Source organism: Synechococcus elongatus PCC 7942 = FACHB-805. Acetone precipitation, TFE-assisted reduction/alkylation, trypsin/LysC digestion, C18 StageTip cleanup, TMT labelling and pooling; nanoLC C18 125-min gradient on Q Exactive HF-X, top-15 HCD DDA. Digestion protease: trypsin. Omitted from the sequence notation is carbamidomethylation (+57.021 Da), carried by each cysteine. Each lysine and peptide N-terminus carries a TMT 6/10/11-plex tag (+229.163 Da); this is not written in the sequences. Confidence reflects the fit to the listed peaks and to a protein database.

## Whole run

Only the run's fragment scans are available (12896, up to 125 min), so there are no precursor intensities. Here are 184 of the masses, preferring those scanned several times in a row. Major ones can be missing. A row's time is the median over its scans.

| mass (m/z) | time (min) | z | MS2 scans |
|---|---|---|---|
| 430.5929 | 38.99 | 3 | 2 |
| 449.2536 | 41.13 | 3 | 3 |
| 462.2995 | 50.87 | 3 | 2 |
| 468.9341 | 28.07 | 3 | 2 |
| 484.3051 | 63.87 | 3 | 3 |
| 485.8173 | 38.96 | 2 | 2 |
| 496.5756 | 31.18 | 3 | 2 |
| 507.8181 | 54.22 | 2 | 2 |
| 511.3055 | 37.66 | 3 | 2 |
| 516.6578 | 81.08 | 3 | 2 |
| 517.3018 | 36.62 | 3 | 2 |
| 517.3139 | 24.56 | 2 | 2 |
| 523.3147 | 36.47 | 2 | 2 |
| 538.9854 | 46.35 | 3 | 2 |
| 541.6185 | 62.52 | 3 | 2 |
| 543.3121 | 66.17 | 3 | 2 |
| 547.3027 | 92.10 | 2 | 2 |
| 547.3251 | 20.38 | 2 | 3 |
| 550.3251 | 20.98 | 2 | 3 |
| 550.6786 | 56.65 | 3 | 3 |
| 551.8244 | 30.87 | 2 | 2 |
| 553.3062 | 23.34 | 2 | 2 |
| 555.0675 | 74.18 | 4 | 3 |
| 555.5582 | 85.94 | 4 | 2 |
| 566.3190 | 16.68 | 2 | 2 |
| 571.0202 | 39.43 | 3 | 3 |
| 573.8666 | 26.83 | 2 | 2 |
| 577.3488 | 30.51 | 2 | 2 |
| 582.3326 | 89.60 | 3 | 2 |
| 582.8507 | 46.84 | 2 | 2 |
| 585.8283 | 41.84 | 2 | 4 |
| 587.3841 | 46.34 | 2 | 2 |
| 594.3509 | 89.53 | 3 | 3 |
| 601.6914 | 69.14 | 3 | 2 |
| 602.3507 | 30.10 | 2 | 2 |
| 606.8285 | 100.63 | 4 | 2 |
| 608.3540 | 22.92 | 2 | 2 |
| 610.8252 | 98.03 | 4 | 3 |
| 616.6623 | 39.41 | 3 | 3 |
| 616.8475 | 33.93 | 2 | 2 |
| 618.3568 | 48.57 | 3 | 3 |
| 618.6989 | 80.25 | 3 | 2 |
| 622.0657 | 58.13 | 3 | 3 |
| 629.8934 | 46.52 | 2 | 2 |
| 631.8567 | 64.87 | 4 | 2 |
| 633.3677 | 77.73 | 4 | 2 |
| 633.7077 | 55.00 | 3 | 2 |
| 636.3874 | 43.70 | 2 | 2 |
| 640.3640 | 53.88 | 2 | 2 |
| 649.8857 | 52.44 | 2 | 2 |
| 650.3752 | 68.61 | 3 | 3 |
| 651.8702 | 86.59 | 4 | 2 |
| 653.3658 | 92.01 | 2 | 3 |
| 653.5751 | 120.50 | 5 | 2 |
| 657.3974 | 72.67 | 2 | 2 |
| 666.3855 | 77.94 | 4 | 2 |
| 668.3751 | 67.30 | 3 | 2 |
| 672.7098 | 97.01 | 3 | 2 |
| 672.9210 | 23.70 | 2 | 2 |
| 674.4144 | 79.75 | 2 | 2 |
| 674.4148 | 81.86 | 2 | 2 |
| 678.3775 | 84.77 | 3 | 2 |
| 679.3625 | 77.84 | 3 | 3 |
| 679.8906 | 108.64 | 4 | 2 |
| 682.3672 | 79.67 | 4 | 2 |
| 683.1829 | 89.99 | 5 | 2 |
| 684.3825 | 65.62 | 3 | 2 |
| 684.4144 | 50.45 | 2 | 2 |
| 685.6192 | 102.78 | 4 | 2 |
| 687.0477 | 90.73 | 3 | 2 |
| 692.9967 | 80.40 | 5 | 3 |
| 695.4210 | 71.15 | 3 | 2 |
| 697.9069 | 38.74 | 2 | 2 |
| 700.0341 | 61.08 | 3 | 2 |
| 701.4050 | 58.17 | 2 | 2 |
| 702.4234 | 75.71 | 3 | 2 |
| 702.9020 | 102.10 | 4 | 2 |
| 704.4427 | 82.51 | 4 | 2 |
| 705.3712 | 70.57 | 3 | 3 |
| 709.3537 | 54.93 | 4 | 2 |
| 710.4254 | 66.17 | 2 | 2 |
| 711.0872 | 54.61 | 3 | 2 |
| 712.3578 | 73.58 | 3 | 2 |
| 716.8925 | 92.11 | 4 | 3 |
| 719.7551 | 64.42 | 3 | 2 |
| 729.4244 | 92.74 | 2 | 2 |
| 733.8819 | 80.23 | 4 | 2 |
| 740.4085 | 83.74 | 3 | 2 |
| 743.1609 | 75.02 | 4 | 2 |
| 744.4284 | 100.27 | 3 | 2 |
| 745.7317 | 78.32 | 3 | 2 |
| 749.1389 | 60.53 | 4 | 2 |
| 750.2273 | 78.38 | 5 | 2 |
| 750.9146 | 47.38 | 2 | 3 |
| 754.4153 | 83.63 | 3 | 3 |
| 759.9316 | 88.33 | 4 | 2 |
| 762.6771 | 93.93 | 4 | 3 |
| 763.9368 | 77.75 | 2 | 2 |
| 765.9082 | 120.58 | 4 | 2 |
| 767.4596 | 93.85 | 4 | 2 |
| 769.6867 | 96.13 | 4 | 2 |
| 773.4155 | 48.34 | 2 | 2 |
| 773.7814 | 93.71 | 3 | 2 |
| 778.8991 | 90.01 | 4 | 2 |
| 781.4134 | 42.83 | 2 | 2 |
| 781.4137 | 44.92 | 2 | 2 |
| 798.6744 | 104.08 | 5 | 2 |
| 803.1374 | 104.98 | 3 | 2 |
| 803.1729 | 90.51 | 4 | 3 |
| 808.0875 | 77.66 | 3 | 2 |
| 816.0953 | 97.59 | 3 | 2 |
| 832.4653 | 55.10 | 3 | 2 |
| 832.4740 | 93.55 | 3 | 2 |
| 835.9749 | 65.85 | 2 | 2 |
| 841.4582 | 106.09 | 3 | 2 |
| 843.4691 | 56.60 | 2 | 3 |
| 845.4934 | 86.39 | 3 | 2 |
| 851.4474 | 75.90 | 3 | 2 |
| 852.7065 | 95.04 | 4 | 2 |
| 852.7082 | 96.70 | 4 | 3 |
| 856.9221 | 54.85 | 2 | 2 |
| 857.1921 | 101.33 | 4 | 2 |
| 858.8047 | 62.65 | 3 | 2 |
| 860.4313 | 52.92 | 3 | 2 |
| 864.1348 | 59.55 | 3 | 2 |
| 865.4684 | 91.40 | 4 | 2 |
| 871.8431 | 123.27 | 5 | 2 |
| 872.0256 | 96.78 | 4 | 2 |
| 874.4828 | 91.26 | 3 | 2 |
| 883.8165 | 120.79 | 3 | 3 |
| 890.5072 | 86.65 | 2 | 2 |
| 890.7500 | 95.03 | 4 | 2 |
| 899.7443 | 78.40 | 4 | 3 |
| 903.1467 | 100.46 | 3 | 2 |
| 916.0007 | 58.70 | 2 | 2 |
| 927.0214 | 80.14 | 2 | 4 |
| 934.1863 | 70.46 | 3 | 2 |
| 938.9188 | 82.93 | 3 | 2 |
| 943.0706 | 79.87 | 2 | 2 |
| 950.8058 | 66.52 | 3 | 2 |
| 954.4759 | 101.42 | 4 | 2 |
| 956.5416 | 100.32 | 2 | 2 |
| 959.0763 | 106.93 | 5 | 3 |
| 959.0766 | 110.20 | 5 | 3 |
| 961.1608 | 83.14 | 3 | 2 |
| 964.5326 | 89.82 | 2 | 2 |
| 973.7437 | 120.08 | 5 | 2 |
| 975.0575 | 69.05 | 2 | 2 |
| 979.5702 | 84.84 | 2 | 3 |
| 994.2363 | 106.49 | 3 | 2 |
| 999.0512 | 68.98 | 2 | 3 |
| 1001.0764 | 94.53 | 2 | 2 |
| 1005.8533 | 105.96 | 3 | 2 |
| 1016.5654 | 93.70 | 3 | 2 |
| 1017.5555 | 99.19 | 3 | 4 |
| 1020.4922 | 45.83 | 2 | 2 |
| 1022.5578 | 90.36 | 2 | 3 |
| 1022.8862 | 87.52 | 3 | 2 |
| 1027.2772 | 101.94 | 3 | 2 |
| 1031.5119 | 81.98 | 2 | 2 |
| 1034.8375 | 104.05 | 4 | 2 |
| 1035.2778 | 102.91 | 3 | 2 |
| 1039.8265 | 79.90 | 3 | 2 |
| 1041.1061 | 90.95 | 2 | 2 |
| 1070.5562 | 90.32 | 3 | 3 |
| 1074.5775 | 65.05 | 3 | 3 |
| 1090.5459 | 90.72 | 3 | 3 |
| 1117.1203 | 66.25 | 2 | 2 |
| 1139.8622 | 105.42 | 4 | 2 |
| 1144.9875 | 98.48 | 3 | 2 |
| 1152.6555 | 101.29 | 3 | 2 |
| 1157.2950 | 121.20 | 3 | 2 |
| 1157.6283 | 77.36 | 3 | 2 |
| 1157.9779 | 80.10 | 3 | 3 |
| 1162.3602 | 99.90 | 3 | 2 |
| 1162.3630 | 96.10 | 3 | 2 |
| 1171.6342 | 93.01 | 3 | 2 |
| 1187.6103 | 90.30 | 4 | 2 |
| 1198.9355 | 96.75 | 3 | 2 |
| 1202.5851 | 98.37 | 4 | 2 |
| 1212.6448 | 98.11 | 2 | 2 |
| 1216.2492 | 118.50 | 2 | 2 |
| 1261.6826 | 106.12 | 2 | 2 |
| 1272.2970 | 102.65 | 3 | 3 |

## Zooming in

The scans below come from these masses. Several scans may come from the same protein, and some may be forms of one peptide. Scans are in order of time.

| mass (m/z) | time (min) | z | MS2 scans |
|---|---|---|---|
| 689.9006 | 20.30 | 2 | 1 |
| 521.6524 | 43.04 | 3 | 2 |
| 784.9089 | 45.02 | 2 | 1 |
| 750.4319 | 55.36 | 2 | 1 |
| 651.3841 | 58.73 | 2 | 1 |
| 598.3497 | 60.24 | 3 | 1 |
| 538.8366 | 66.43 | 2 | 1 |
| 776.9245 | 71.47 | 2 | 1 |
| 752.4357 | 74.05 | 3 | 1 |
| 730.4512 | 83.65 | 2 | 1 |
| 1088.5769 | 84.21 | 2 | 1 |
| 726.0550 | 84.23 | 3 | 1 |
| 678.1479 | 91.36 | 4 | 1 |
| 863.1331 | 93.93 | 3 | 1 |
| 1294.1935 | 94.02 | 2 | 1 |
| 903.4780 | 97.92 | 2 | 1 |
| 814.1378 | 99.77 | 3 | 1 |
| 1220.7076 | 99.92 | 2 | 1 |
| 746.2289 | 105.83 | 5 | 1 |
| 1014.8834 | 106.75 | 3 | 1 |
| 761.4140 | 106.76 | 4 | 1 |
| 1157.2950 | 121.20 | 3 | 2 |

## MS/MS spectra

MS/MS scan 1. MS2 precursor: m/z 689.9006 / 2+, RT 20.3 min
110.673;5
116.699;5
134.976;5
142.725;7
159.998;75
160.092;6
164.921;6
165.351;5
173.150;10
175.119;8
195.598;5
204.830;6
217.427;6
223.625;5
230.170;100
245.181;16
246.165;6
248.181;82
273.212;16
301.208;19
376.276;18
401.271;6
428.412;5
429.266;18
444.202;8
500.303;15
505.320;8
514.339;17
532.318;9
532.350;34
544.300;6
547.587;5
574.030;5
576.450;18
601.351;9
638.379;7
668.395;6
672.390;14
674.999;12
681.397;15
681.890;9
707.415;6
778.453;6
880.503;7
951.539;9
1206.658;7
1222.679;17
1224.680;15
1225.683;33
Call: AQATATTEK - 99%
Fragment assignments: 376.276 (y_1), 505.320 (y_2), 707.415 (y_4), 778.453 (y_5), 301.208 (b_1), 429.266 (b_2), 500.303 (b_3), 601.351 (b_4), 672.390 (b_5), 273.212 (a_1), 401.271 (a_2), 230.170 (whole tag)

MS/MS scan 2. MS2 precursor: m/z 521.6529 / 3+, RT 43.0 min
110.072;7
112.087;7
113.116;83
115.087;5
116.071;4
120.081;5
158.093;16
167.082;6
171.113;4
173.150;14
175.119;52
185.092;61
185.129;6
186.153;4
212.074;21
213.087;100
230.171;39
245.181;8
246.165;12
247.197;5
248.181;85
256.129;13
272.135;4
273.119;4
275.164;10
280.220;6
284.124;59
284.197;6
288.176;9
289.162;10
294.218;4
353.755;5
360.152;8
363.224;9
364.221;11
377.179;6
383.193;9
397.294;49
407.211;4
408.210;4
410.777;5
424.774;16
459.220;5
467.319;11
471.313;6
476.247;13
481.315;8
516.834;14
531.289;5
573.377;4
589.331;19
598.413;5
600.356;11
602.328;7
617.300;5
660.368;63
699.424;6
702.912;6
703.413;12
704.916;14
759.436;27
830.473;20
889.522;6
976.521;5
Call: KFNIAIEGGR - 90%
Fragment assignments: 175.119 (y_1), 289.162 (y_3), 531.289 (y_5), 602.328 (y_6), 976.521 (y_9), 294.218 (b_1^2+), 424.774 (b_3^2+), 481.315 (b_4^2+), 516.834 (b_5^2+), 573.377 (b_6^2+), 158.093 (y_1-NH3), 272.135 (y_3-NH3), 112.087 (immonium R-NH3), 120.081 (immonium F), 230.171 (whole tag)

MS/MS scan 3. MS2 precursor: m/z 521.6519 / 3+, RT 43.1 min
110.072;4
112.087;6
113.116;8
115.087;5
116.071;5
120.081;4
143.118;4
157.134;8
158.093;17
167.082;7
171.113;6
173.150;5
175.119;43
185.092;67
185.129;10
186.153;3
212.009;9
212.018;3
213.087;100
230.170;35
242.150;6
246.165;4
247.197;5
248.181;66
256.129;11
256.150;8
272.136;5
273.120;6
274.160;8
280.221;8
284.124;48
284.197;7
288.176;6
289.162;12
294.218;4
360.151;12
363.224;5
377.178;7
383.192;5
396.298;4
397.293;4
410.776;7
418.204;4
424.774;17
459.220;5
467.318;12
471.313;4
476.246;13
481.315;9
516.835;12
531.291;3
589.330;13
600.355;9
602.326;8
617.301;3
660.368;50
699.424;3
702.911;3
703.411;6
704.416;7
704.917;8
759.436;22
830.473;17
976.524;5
Same precursor as scan 2 and at about the same time. Recurring here: scan 2's b_3^2+, b_4^2+, b_5^2+, y_1, y_3, y_5, y_6 and y_9.
Call: KFNIAIEGGR - 99%
Fragment assignments: 175.119 (y_1), 289.162 (y_3), 418.204 (y_4), 531.291 (y_5), 602.326 (y_6), 976.524 (y_9), 294.218 (b_1^2+), 424.774 (b_3^2+), 481.315 (b_4^2+), 516.835 (b_5^2+), 158.093 (y_1-NH3), 272.136 (y_3-NH3), 112.087 (immonium R-NH3), 120.081 (immonium F), 230.170 (whole tag)

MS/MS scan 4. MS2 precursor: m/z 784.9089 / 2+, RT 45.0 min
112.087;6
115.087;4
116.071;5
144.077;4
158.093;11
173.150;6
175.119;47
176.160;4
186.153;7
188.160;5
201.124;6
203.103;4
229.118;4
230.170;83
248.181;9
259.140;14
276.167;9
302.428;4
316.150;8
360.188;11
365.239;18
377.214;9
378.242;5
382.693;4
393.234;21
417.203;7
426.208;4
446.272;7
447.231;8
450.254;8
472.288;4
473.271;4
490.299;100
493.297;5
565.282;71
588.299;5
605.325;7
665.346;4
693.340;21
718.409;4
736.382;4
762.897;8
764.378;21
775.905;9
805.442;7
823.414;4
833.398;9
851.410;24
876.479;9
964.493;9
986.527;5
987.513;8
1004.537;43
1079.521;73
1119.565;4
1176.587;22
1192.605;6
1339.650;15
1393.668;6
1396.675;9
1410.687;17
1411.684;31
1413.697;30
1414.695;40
Call: YGDQASIDITTR - 99%
Fragment assignments: 175.119 (y_1), 276.167 (y_2), 377.214 (y_3), 490.299 (y_4), 605.325 (y_5), 718.409 (y_6), 805.442 (y_7), 876.479 (y_8), 1004.537 (y_9), 1119.565 (y_10), 1176.587 (y_11), 393.234 (b_1), 450.254 (b_2), 565.282 (b_3), 693.340 (b_4), 764.378 (b_5), 851.410 (b_6), 964.493 (b_7), 1079.521 (b_8), 1192.605 (b_9), 158.093 (y_1-NH3), 259.140 (y_2-NH3), 360.188 (y_3-NH3), 472.288 (y_4-H2O), 473.271 (y_4-NH3), 588.299 (y_5-NH3), 986.527 (y_9-H2O), 987.513 (y_9-NH3), 833.398 (b_6-H2O), 365.239 (a_1), 665.346 (a_4), 736.382 (a_5), 823.414 (a_6), 775.905 (p-H2O^2+), 201.124 (internal SI), 203.103 (internal TT), 229.118 (internal ID), 316.150 (internal SID), 112.087 (immonium R-NH3), 230.170 (whole tag)

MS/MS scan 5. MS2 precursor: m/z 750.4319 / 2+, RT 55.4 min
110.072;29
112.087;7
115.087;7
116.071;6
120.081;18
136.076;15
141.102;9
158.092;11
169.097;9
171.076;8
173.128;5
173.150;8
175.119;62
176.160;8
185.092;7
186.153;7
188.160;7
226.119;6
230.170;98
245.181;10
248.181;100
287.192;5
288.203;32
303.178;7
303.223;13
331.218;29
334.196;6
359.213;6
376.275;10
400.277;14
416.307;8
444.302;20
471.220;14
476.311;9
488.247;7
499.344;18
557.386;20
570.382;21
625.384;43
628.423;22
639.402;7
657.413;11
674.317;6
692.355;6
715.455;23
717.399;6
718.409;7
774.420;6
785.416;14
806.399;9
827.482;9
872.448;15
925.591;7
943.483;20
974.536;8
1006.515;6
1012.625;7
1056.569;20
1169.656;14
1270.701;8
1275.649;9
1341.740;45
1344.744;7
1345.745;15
Call: TLLASPLSPSER - 99%
Fragment assignments: 175.119 (y_1), 488.247 (y_4), 785.416 (y_7), 872.448 (y_8), 943.483 (y_9), 1056.569 (y_10), 1169.656 (y_11), 331.218 (b_1), 444.302 (b_2), 557.386 (b_3), 628.423 (b_4), 715.455 (b_5), 925.591 (b_7), 1012.625 (b_8), 158.092 (y_1-NH3), 471.220 (y_4-NH3), 303.223 (a_1), 416.307 (a_2), 112.087 (immonium R-NH3), 230.170 (whole tag)

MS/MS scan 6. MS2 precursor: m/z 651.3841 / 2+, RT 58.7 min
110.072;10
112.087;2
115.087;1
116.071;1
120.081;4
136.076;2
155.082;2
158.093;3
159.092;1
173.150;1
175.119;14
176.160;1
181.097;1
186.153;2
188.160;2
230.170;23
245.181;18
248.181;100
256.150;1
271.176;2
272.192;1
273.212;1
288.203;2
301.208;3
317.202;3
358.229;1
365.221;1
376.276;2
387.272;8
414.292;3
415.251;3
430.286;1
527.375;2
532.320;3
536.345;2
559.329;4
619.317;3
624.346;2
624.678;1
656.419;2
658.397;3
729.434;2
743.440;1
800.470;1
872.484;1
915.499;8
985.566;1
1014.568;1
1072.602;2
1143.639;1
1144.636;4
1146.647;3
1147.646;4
Call: SIEVAADVLR - 99%
Fragment assignments: 175.119 (y_1), 288.203 (y_2), 387.272 (y_3), 743.440 (y_7), 872.484 (y_8), 985.566 (y_9), 317.202 (b_1), 430.286 (b_2), 559.329 (b_3), 658.397 (b_4), 729.434 (b_5), 800.470 (b_6), 915.499 (b_7), 1014.568 (b_8), 158.093 (y_1-NH3), 271.176 (y_2-NH3), 112.087 (immonium R-NH3), 230.170 (whole tag)

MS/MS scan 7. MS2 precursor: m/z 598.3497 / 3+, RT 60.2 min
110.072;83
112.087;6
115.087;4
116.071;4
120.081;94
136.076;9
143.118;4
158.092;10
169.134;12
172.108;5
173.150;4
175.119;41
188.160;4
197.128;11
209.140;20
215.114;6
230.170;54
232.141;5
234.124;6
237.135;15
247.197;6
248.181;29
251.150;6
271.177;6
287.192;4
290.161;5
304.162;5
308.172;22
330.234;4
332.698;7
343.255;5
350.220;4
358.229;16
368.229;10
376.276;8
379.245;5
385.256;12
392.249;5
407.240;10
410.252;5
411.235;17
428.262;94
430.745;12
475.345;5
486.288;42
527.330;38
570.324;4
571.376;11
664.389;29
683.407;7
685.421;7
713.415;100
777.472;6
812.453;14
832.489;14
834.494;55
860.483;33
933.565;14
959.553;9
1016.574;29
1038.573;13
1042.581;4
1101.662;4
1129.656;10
Call: QAGLNFVGLHVPVGR - 99%
Fragment assignments: 175.119 (y_1), 232.141 (y_2), 428.262 (y_4), 527.330 (y_5), 664.389 (y_6), 332.698 (y_6^2+), 777.472 (y_7), 834.494 (y_8), 933.565 (y_9), 358.229 (b_1), 486.288 (b_3), 713.415 (b_5), 860.483 (b_6), 959.553 (b_7), 1016.574 (b_8), 1129.656 (b_9), 158.092 (y_1-NH3), 215.114 (y_2-NH3), 410.252 (y_4-H2O), 411.235 (y_4-NH3), 330.234 (a_1), 685.421 (a_5), 832.489 (a_6), 1101.662 (a_9), 169.134 (internal VP-CO), 197.128 (internal VP), 209.140 (internal HV-CO), 237.135 (internal HV), 251.150 (internal LH), 308.172 (internal GLH), 350.220 (internal LHV), 407.240 (internal VGLH), 110.072 (immonium H), 112.087 (immonium R-NH3), 120.081 (immonium F), 230.170 (whole tag)

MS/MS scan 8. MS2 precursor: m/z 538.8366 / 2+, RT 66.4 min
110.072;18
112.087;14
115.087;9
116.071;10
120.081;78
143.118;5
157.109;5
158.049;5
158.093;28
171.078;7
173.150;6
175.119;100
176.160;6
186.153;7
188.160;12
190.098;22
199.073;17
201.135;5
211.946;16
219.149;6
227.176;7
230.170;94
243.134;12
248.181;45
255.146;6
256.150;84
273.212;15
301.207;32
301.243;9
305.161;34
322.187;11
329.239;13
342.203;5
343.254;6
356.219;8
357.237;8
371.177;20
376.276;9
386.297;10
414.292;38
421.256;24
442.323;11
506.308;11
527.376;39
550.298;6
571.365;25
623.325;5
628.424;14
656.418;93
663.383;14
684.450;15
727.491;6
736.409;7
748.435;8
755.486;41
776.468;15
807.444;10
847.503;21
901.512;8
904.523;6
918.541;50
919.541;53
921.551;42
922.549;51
Call: AILEVFR - 99%
Fragment assignments: 175.119 (y_1), 322.187 (y_2), 421.256 (y_3), 550.298 (y_4), 663.383 (y_5), 776.468 (y_6), 301.207 (b_1), 414.292 (b_2), 527.376 (b_3), 656.418 (b_4), 755.486 (b_5), 157.109 (y_1-H2O), 158.093 (y_1-NH3), 305.161 (y_2-NH3), 273.212 (a_1), 386.297 (a_2), 628.424 (a_4), 727.491 (a_5), 227.176 (internal IL), 243.134 (internal LE), 342.203 (internal LEV), 356.219 (internal ILE), 112.087 (immonium R-NH3), 120.081 (immonium F), 230.170 (whole tag)

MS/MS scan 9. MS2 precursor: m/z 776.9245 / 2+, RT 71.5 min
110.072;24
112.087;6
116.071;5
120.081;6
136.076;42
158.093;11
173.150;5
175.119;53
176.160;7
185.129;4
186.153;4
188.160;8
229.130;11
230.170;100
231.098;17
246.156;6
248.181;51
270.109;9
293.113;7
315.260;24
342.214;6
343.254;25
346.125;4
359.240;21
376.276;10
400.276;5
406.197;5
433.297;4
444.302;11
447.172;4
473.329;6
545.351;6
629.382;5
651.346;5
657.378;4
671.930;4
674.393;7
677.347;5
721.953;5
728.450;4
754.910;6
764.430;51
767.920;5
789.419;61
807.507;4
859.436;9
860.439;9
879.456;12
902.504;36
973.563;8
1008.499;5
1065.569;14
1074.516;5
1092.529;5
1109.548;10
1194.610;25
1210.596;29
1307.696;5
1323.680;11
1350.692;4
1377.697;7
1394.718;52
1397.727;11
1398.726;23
Call: LTTEDLYELAR - 99%
Fragment assignments: 175.119 (y_1), 246.156 (y_2), 359.240 (y_3), 651.346 (y_5), 764.430 (y_6), 879.456 (y_7), 1008.499 (y_8), 1109.548 (y_9), 1210.596 (y_10), 343.254 (b_1), 444.302 (b_2), 545.351 (b_3), 674.393 (b_4), 789.419 (b_5), 902.504 (b_6), 1065.569 (b_7), 1194.610 (b_8), 1307.696 (b_9), 158.093 (y_1-NH3), 229.130 (y_2-NH3), 342.214 (y_3-NH3), 1092.529 (y_9-NH3), 315.260 (a_1), 767.920 (p-H2O^2+), 185.129 (internal LA), 231.098 (internal TE), 293.113 (internal YE), 346.125 (internal TED), 406.197 (internal LYE), 447.172 (internal TTED), 112.087 (immonium R-NH3), 136.076 (immonium Y), 230.170 (whole tag)

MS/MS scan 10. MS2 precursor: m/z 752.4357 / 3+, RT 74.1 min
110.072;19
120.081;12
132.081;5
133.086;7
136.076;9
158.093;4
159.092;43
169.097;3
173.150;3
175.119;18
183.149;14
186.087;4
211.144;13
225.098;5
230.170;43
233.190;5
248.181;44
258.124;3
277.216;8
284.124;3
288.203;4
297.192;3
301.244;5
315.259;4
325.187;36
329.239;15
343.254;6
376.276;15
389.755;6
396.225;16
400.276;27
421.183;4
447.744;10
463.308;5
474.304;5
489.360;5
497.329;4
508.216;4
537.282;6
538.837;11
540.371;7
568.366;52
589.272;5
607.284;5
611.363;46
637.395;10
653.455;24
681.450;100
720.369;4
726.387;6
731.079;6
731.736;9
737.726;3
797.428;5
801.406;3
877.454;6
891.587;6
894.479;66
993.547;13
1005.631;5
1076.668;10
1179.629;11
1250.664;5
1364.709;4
Call: VAPAIPLNAWVPADHSVIR - 99%
Fragment assignments: 175.119 (y_1), 288.203 (y_2), 474.304 (y_4), 611.363 (y_5), 726.387 (y_6), 797.428 (y_7), 894.479 (y_8), 447.744 (y_8^2+), 993.547 (y_9), 1179.629 (y_10), 1250.664 (y_11), 1364.709 (y_12), 329.239 (b_1), 400.276 (b_2), 497.329 (b_3), 568.366 (b_4), 681.450 (b_5), 891.587 (b_7), 1005.631 (b_8), 1076.668 (b_9), 158.093 (y_1-NH3), 877.454 (y_8-NH3), 301.244 (a_1), 540.371 (a_4), 653.455 (a_5), 169.097 (internal AP), 183.149 (internal IP-CO), 186.087 (internal NA), 211.144 (internal IP), 225.098 (internal HS), 258.124 (internal AW), 284.124 (internal PAD), 325.187 (internal PLN), 396.225 (internal PLNA), 421.183 (internal PADH), 508.216 (internal PADHS), 607.284 (internal PADHSV), 110.072 (immonium H), 159.092 (immonium W), 230.170 (whole tag)

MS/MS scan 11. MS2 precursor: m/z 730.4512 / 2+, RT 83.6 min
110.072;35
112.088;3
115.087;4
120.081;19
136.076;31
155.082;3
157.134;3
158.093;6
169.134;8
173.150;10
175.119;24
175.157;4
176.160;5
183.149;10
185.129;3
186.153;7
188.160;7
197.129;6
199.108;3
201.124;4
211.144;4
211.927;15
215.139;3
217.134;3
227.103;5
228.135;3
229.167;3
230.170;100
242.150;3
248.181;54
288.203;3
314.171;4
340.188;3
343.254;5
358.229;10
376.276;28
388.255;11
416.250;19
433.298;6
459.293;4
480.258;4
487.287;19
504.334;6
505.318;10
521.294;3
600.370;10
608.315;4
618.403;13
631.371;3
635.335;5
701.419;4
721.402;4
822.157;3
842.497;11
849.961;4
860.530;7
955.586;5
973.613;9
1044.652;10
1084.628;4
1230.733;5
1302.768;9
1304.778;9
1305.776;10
Call: WALEILEK - 99%
Fragment assignments: 376.276 (y_1), 505.318 (y_2), 618.403 (y_3), 860.530 (y_5), 973.613 (y_6), 1044.652 (y_7), 416.250 (b_1), 487.287 (b_2), 600.370 (b_3), 842.497 (b_5), 955.586 (b_6), 1084.628 (b_7), 388.255 (a_1), 459.293 (a_2), 314.171 (internal ALE), 230.170 (whole tag)

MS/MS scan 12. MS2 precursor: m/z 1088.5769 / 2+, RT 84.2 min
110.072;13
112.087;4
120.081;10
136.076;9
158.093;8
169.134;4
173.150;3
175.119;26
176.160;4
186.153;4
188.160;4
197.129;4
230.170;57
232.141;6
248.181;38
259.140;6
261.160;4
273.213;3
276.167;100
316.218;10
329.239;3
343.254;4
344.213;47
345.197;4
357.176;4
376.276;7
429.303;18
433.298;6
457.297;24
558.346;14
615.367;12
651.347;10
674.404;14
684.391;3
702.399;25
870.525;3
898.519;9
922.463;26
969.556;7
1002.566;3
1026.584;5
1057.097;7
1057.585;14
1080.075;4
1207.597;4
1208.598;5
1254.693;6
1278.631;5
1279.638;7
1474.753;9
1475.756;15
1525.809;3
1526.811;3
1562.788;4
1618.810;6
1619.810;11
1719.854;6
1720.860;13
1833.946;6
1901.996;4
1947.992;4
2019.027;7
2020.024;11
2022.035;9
Call: NITGSPVAGLDAAELFDTR - 99%
Fragment assignments: 175.119 (y_1), 276.167 (y_2), 651.347 (y_5), 922.463 (y_8), 1207.597 (y_11), 1278.631 (y_12), 1474.753 (y_14), 1618.810 (y_16), 1719.854 (y_17), 344.213 (b_1), 457.297 (b_2), 558.346 (b_3), 615.367 (b_4), 702.399 (b_5), 898.519 (b_7), 969.556 (b_8), 1026.584 (b_9), 1254.693 (b_11), 1525.809 (b_14), 158.093 (y_1-NH3), 259.140 (y_2-NH3), 684.391 (b_5-H2O), 316.218 (a_1), 429.303 (a_2), 674.404 (a_5), 870.525 (a_7), 169.134 (internal PV-CO), 197.129 (internal PV), 261.160 (internal LF), 357.176 (internal AGLD), 112.087 (immonium R-NH3), 120.081 (immonium F), 230.170 (whole tag), 1208.598 (y_11 13C), 1279.638 (y_12 13C), 1475.756 (y_14 13C), 1526.811 (b_14 13C), 1619.810 (y_16 13C), 1720.860 (y_17 13C)

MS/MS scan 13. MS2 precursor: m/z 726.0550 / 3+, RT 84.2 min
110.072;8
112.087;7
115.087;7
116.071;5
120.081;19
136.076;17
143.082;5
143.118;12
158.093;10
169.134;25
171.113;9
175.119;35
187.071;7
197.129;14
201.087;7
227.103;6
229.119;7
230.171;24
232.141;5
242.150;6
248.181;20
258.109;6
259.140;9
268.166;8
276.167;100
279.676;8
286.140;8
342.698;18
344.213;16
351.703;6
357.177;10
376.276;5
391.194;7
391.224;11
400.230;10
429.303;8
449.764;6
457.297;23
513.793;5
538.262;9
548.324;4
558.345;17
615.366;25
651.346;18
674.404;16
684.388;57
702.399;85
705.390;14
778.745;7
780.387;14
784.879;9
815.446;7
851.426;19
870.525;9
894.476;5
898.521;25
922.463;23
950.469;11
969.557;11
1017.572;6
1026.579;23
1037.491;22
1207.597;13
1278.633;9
Same neutral mass as scan 12, at another charge and at about the same time. Recurring here: scan 12's b_8, b_9, y_1, y_2, y_5, y_8, y_11 and y_12.
Call: NITGSPVAGLDAAELFDTR - 99%
Fragment assignments: 175.119 (y_1), 276.167 (y_2), 391.194 (y_3), 538.262 (y_4), 651.346 (y_5), 780.387 (y_6), 851.426 (y_7), 922.463 (y_8), 1037.491 (y_9), 1207.597 (y_11), 1278.633 (y_12), 344.213 (b_1), 457.297 (b_2), 558.345 (b_3), 615.366 (b_4), 702.399 (b_5), 898.521 (b_7), 969.557 (b_8), 1026.579 (b_9), 158.093 (y_1-NH3), 259.140 (y_2-NH3), 684.388 (b_5-H2O), 429.303 (a_2), 674.404 (a_5), 870.525 (a_7), 115.087 (internal AA-CO), 143.082 (internal AA), 143.118 (internal VA-CO), 169.134 (internal PV-CO), 171.113 (internal VA), 187.071 (internal DA), 197.129 (internal PV), 201.087 (internal AE), 229.119 (internal LD), 242.150 (internal AGL), 258.109 (internal DAA), 268.166 (internal PVA), 286.140 (internal GLD), 357.177 (internal AGLD), 112.087 (immonium R-NH3), 120.081 (immonium F), 230.171 (whole tag)

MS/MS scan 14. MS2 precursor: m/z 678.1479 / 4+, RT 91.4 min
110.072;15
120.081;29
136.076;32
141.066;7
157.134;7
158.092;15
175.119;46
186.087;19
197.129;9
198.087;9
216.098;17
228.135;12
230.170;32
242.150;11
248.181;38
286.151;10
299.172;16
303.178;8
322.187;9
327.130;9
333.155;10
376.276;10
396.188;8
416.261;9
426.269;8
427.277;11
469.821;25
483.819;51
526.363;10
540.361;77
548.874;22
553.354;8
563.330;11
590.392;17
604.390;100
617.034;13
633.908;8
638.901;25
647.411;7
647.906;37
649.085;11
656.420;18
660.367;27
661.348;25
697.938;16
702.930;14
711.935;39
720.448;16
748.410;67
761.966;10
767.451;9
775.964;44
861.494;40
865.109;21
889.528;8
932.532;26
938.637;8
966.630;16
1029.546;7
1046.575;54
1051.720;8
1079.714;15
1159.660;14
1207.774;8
Call: LRIPSGILQSQQLNALANFLQR - 99%
Fragment assignments: 175.119 (y_1), 303.178 (y_2), 416.261 (y_3), 563.330 (y_4), 748.410 (y_6), 861.494 (y_7), 932.532 (y_8), 1046.575 (y_9), 1159.660 (y_10), 427.277 (b_6^2+), 966.630 (b_7), 483.819 (b_7^2+), 1079.714 (b_8), 540.361 (b_8^2+), 1207.774 (b_9), 604.390 (b_9^2+), 647.906 (b_10^2+), 711.935 (b_11^2+), 775.964 (b_12^2+), 889.528 (b_14^2+), 158.092 (y_1-NH3), 286.151 (y_2-NH3), 1029.546 (y_9-NH3), 638.901 (b_10-H2O^2+), 702.930 (b_11-H2O^2+), 767.451 (b_12-NH3^2+), 938.637 (a_7), 1051.720 (a_8), 186.087 (internal NA), 198.087 (internal QS-H2O), 216.098 (internal QS), 228.135 (internal LN), 242.150 (internal LQ), 299.172 (internal LNA), 333.155 (internal ANF), 120.081 (immonium F), 230.170 (whole tag)

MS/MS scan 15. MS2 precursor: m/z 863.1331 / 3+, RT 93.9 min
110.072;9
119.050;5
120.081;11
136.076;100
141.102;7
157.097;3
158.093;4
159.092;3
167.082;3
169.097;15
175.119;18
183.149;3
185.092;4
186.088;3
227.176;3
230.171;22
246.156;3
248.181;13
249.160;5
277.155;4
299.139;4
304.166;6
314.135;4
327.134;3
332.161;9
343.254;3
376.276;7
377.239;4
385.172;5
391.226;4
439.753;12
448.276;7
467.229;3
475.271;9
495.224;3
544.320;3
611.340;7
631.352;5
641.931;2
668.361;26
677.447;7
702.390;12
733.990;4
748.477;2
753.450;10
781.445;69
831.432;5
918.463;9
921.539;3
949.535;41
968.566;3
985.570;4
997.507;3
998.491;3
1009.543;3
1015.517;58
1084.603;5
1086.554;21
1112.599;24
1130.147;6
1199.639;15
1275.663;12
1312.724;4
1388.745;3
Call: FAYGLPAYYIIAPSEASANLAR - 99%
Fragment assignments: 175.119 (y_1), 246.156 (y_2), 544.320 (y_5), 631.352 (y_6), 702.390 (y_7), 831.432 (y_8), 918.463 (y_9), 1015.517 (y_10), 1086.554 (y_11), 1199.639 (y_12), 1312.724 (y_13), 377.239 (b_1), 448.276 (b_2), 611.340 (b_3), 668.361 (b_4), 781.445 (b_5), 949.535 (b_7), 1112.599 (b_8), 1275.663 (b_9), 1388.745 (b_10), 158.093 (y_1-NH3), 997.507 (y_10-H2O), 998.491 (y_10-NH3), 753.450 (a_5), 921.539 (a_7), 1084.603 (a_8), 141.102 (internal PA-CO), 157.097 (internal PS-CO), 167.082 (internal PS-H2O), 169.097 (internal PA), 185.092 (internal PS), 186.088 (internal AN), 227.176 (internal II), 249.160 (internal YI-CO), 277.155 (internal YI), 299.139 (internal YY-CO), 314.135 (internal PSE), 327.134 (internal YY), 332.161 (internal PAY), 385.172 (internal APSE), 495.224 (internal PAYY), 120.081 (immonium F), 136.076 (immonium Y), 230.171 (whole tag)

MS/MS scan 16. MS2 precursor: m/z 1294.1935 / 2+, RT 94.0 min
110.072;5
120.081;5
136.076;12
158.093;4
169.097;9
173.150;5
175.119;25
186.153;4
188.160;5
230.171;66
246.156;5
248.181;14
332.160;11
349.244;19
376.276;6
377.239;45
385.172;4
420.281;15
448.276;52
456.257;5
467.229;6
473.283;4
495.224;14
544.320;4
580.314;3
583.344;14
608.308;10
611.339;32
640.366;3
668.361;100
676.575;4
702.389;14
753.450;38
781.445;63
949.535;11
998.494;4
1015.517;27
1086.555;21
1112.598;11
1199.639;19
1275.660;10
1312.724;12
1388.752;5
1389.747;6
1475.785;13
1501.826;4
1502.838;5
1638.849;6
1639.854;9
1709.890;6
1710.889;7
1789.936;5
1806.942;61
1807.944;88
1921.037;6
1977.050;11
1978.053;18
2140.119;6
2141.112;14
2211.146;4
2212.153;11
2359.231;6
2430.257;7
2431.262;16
Same neutral mass as scan 15, in a different charge state and at about the same time. Shared peaks include that scan's y_1, y_2, y_5, y_7, y_10, y_11, y_12 and y_13.
Call: FAYGLPAYYIIAPSEASANLAR - 99%
Fragment assignments: 175.119 (y_1), 246.156 (y_2), 473.283 (y_4), 544.320 (y_5), 702.389 (y_7), 1015.517 (y_10), 1086.555 (y_11), 1199.639 (y_12), 1312.724 (y_13), 1475.785 (y_14), 1638.849 (y_15), 1709.890 (y_16), 1806.942 (y_17), 1977.050 (y_19), 2140.119 (y_20), 2211.146 (y_21), 377.239 (b_1), 448.276 (b_2), 611.339 (b_3), 668.361 (b_4), 781.445 (b_5), 949.535 (b_7), 1112.598 (b_8), 1275.660 (b_9), 1388.752 (b_10), 1501.826 (b_11), 158.093 (y_1-NH3), 456.257 (y_4-NH3), 998.494 (y_10-NH3), 349.244 (a_1), 420.281 (a_2), 583.344 (a_3), 640.366 (a_4), 753.450 (a_5), 169.097 (internal PA), 332.160 (internal PAY), 385.172 (internal APSE), 495.224 (internal PAYY), 608.308 (internal PAYYI), 120.081 (immonium F), 136.076 (immonium Y), 230.171 (whole tag), 1389.747 (b_10 13C), 1502.838 (b_11 13C), 1639.854 (y_15 13C), 1710.889 (y_16 13C), 1807.944 (y_17 13C), 1978.053 (y_19 13C), 2141.112 (y_20 13C)

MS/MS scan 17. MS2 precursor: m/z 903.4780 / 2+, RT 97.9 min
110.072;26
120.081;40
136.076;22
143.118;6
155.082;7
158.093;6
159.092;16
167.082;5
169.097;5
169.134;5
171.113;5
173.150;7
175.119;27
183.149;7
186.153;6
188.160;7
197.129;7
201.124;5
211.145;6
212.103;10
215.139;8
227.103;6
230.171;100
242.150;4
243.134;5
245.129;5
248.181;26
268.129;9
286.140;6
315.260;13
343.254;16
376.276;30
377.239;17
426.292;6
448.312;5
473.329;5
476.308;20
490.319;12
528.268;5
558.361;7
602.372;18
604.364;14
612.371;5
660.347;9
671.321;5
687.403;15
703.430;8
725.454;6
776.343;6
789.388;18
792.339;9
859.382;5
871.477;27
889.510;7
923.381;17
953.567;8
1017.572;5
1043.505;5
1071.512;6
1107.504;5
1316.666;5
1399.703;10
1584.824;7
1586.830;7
Call: LM(+15.99)WLIDEWGIER - 90%
Fragment assignments: 175.119 (y_1), 660.347 (y_5), 789.388 (y_6), 1316.666 (y_10), 343.254 (b_1), 1017.572 (b_6), 158.093 (y_1-NH3), 1399.703 (y_11-CH4SO), 426.292 (b_2-CH4SO), 612.371 (b_3-CH4SO), 725.454 (b_4-CH4SO), 953.567 (b_6-CH4SO), 315.260 (a_1), 871.477 (p-CH4SO^2+), 159.092 (immonium W), 230.171 (whole tag)

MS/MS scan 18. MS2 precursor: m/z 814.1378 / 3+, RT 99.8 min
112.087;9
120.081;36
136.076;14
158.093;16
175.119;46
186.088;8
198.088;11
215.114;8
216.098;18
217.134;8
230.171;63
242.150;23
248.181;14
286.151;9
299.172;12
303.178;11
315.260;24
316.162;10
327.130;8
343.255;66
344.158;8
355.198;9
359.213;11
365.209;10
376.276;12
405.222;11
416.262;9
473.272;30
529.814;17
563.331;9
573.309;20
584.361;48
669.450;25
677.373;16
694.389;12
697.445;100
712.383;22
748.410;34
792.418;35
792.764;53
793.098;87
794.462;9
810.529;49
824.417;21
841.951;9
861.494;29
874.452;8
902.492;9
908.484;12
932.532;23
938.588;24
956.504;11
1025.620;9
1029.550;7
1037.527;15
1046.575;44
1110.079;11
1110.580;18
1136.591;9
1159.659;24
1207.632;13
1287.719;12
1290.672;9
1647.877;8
Relative to scan 14, the neutral mass is about 269.17 Da lighter. Recurring here: scan 14's y_2, y_3, y_4, y_6, y_7, y_8, y_9 and y_10. Shifted by that mass: scan 14's b_7 to 697.445 (b_5 here), b_8 to 810.529 (b_6 here), b_9 to 938.588 (b_7 here).
Call: IPSGILQSQQLNALANFLQR - 99%
Fragment assignments: 175.119 (y_1), 303.178 (y_2), 416.262 (y_3), 563.331 (y_4), 677.373 (y_5), 748.410 (y_6), 861.494 (y_7), 932.532 (y_8), 1046.575 (y_9), 1159.659 (y_10), 1287.719 (y_11), 343.255 (b_1), 584.361 (b_4), 697.445 (b_5), 810.529 (b_6), 938.588 (b_7), 1025.620 (b_8), 158.093 (y_1-NH3), 286.151 (y_2-NH3), 1029.550 (y_9-NH3), 315.260 (a_1), 669.450 (a_5), 186.088 (internal NA), 198.088 (internal QS-H2O), 216.098 (internal QS), 242.150 (internal LQ), 299.172 (internal LNA), 344.158 (internal QSQ), 355.198 (internal PSGI), 112.087 (immonium R-NH3), 120.081 (immonium F), 230.171 (whole tag)
Probably mixed in: EVDRPFLM(+15.99)AVEDVFTITGR (3+, m/z 814.10): 573.309 (b_3), 694.389 (y_6), 908.484 (y_8), 1037.527 (y_9), 1136.591 (y_10), 1207.632 (y_11)

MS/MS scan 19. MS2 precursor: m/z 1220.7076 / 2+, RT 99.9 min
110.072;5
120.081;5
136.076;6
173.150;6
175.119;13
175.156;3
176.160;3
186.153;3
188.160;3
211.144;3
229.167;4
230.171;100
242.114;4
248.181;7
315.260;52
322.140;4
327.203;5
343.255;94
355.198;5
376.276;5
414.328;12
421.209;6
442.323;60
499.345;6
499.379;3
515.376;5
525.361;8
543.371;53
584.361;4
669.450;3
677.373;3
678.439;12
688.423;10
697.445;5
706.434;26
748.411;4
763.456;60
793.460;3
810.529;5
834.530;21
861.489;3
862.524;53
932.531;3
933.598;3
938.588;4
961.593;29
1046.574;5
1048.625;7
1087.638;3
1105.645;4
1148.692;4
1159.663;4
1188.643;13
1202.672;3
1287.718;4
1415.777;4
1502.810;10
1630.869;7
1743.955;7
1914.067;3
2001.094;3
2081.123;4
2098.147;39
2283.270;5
Same neutral mass as scan 18, in a different charge state and at about the same time. Recurring here: scan 18's y_1, y_5, y_6, y_7, y_8, y_9, y_10 and y_11.
Call: IPSGILQSQQLNALANFLQR - 90%
Fragment assignments: 175.119 (y_1), 677.373 (y_5), 748.411 (y_6), 861.489 (y_7), 932.531 (y_8), 1046.574 (y_9), 1159.663 (y_10), 1287.718 (y_11), 1415.777 (y_12), 1502.810 (y_13), 1630.869 (y_14), 1743.955 (y_15), 1914.067 (y_17), 2001.094 (y_18), 2098.147 (y_19), 343.255 (b_1), 584.361 (b_4), 697.445 (b_5), 810.529 (b_6), 938.588 (b_7), 2081.123 (y_19-NH3), 315.260 (a_1), 499.345 (a_3), 669.450 (a_5), 242.114 (internal PSG), 355.198 (internal PSGI), 120.081 (immonium F), 230.171 (whole tag)

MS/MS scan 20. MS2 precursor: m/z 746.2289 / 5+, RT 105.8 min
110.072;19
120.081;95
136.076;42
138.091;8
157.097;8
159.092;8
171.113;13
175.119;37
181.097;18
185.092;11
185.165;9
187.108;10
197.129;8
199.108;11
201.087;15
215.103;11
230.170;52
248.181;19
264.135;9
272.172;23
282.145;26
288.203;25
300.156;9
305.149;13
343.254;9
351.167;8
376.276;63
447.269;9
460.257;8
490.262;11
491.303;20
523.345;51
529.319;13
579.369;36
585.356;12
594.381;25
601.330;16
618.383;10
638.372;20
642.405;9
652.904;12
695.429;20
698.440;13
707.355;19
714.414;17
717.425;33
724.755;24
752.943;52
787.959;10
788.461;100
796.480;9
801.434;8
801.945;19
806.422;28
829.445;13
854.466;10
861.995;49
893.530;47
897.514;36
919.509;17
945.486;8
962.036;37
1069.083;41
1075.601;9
Call: TLIKQDFEAAFAEVDVLVSPTTPTTAFK - 90%
Fragment assignments: 376.276 (y_1), 523.345 (y_2), 594.381 (y_3), 695.429 (y_4), 796.480 (y_5), 893.530 (y_6), 447.269 (y_6^2+), 579.369 (b_6^2+), 652.904 (b_7^2+), 717.425 (b_8^2+), 752.943 (b_9^2+), 788.461 (b_10^2+), 861.995 (b_11^2+), 897.514 (b_12^2+), 962.036 (b_13^2+), 1069.083 (b_15^2+), 157.097 (internal SP-CO), 171.113 (internal PT-CO), 181.097 (internal PT-H2O), 185.092 (internal SP), 187.108 (internal VS), 199.108 (internal PT), 201.087 (internal EA), 215.103 (internal VD), 282.145 (internal AEV-H2O), 300.156 (internal AEV), 120.081 (immonium F), 230.170 (whole tag)

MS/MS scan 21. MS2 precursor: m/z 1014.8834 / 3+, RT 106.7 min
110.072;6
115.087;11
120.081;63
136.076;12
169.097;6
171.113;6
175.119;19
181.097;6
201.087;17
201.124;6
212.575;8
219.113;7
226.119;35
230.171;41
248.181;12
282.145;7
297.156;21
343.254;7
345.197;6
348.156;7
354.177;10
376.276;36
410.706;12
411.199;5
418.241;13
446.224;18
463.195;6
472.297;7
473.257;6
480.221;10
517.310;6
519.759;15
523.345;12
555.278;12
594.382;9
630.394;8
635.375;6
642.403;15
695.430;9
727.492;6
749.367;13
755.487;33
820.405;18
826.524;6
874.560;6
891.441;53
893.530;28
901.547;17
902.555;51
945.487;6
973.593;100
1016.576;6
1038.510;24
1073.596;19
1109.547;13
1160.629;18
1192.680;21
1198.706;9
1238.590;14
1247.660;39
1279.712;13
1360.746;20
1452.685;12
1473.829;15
Against scan 20, the neutral mass is about 684.48 Da lighter. Recurring here: scan 20's y_1, y_2, y_3, y_4 and y_6.
Call: QDFEAAFAEVDVLVSPTTPTTAFK - 90%
Fragment assignments: 376.276 (y_1), 523.345 (y_2), 594.382 (y_3), 695.430 (y_4), 893.530 (y_6), 1192.680 (y_9), 1279.712 (y_10), 473.257 (b_2), 749.367 (b_4), 820.405 (b_5), 891.441 (b_6), 1038.510 (b_7), 1109.547 (b_8), 1238.590 (b_9), 1452.685 (b_11), 348.156 (internal FEA), 120.081 (immonium F), 230.171 (whole tag)

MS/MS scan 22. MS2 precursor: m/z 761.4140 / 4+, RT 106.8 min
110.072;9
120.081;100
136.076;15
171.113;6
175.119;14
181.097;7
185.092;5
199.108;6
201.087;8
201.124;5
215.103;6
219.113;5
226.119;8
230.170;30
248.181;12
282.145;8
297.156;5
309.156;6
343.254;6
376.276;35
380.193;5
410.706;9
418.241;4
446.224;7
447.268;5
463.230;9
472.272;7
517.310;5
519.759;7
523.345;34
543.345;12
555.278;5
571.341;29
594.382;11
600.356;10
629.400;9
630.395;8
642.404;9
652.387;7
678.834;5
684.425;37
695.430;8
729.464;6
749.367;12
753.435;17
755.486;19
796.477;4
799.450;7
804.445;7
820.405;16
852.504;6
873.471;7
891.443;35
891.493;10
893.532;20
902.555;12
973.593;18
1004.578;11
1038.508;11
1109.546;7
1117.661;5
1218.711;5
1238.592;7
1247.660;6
The same neutral mass as scan 21, in a different charge state and at about the same time. Recurring here: scan 21's b_7, b_8, b_9, y_1, y_2, y_3, y_4 and y_6.
Call: QDFEAAFAEVDVLVSPTTPTTAFK - 90%
Fragment assignments: 376.276 (y_1), 523.345 (y_2), 594.382 (y_3), 695.430 (y_4), 796.477 (y_5), 893.532 (y_6), 447.268 (y_6^2+), 749.367 (b_4), 820.405 (b_5), 891.443 (b_6), 1038.508 (b_7), 1109.546 (b_8), 1238.592 (b_9), 120.081 (immonium F), 230.170 (whole tag)

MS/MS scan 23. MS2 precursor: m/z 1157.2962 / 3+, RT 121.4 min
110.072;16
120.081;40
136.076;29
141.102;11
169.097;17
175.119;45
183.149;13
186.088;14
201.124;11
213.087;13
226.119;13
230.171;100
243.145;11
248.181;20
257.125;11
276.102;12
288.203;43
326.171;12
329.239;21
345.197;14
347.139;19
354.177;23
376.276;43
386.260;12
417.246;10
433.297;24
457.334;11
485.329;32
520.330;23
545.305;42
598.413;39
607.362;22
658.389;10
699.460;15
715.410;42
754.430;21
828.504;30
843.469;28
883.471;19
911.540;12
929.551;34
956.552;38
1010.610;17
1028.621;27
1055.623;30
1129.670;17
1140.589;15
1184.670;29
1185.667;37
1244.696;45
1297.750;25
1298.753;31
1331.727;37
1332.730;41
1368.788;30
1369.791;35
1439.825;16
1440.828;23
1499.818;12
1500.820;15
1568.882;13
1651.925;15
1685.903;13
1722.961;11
Call: VGVITETVTDSPAGQAM(+15.99)QAALEVLQGLGAEIR - 90%
Fragment assignments: 175.119 (y_1), 288.203 (y_2), 417.246 (y_3), 545.305 (y_5), 658.389 (y_6), 715.410 (y_7), 843.469 (y_8), 956.552 (y_9), 1055.623 (y_10), 1184.670 (y_11), 1297.750 (y_12), 1368.788 (y_13), 1439.825 (y_14), 329.239 (b_1), 386.260 (b_2), 485.329 (b_3), 598.413 (b_4), 699.460 (b_5), 828.504 (b_6), 929.551 (b_7), 1028.621 (b_8), 1129.670 (b_9), 1244.696 (b_10), 1331.727 (b_11), 1499.818 (b_13), 911.540 (b_7-H2O), 1010.610 (b_8-H2O), 457.334 (a_3), 141.102 (internal PA-CO), 169.097 (internal PA), 186.088 (internal GQ), 201.124 (internal TV), 226.119 (internal PAG), 257.125 (internal AGQ), 276.102 (internal M(+15.99)Q), 347.139 (internal QAM(+15.99)), 354.177 (internal PAGQ), 230.171 (whole tag), 1185.667 (y_11 13C), 1298.753 (y_12 13C), 1332.730 (b_11 13C), 1369.791 (y_13 13C), 1440.828 (y_14 13C), 1500.820 (b_13 13C)

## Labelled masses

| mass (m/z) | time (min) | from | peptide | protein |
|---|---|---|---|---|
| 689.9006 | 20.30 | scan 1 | AQATATTEK | nirA |
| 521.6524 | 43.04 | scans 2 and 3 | KFNIAIEGGR | nirA |
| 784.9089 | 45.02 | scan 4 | YGDQASIDITTR | nirA |
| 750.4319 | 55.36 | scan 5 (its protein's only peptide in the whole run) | TLLASPLSPSER | DUF389 domain-containing protein (Q31NR4) (rests on one peptide) |
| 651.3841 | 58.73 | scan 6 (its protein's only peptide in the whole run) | SIEVAADVLR | Synpcc7942_1098 (or a close relative) (rests on one peptide) |
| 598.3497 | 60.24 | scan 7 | QAGLNFVGLHVPVGR | nirA |
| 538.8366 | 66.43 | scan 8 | AILEVFR | nirA |
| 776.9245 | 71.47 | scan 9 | LTTEDLYELAR | nirA |
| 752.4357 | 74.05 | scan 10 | VAPAIPLNAWVPADHSVIR | nirA |
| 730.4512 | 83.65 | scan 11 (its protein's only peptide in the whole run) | WALEILEK | menB (rests on one peptide) |
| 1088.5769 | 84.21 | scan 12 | NITGSPVAGLDAAELFDTR | nirA |
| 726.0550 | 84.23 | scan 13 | NITGSPVAGLDAAELFDTR | nirA |
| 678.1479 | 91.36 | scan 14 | LRIPSGILQSQQLNALANFLQR | nirA |
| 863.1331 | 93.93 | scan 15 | FAYGLPAYYIIAPSEASANLAR | gatA |
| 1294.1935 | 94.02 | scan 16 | FAYGLPAYYIIAPSEASANLAR | gatA |
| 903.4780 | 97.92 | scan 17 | LM(+15.99)WLIDEWGIER | nirA |
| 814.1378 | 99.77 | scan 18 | IPSGILQSQQLNALANFLQR | nirA |
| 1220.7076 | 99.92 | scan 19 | IPSGILQSQQLNALANFLQR | nirA |
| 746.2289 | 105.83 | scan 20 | TLIKQDFEAAFAEVDVLVSPTTPTTAFK | gatA |
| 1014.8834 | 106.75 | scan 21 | QDFEAAFAEVDVLVSPTTPTTAFK | gatA |
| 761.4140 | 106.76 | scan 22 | QDFEAAFAEVDVLVSPTTPTTAFK | gatA |
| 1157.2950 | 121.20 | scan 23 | VGVITETVTDSPAGQAM(+15.99)QAALEVLQGLGAEIR | gatA |

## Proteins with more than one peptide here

- Scans 1, 2, 3, 4, 7, 8, 9, 10, 12, 13, 14, 17, 18 and 19: 11 peptides of Ferredoxin--nitrite reductase (nirA, P39661). These scans cover residues 2-10, 69-102, 139-157, 183-192, 229-247, 251-257, 270-281 and 317-342 of its 512 residues.
- Scans 15, 16, 20, 21, 22 and 23: 4 peptides of Glutamyl-tRNA(Gln) amidotransferase subunit A (gatA, Q31LC2). These scans cover residues 257-288, 295-316 and 376-403 of its 479 residues.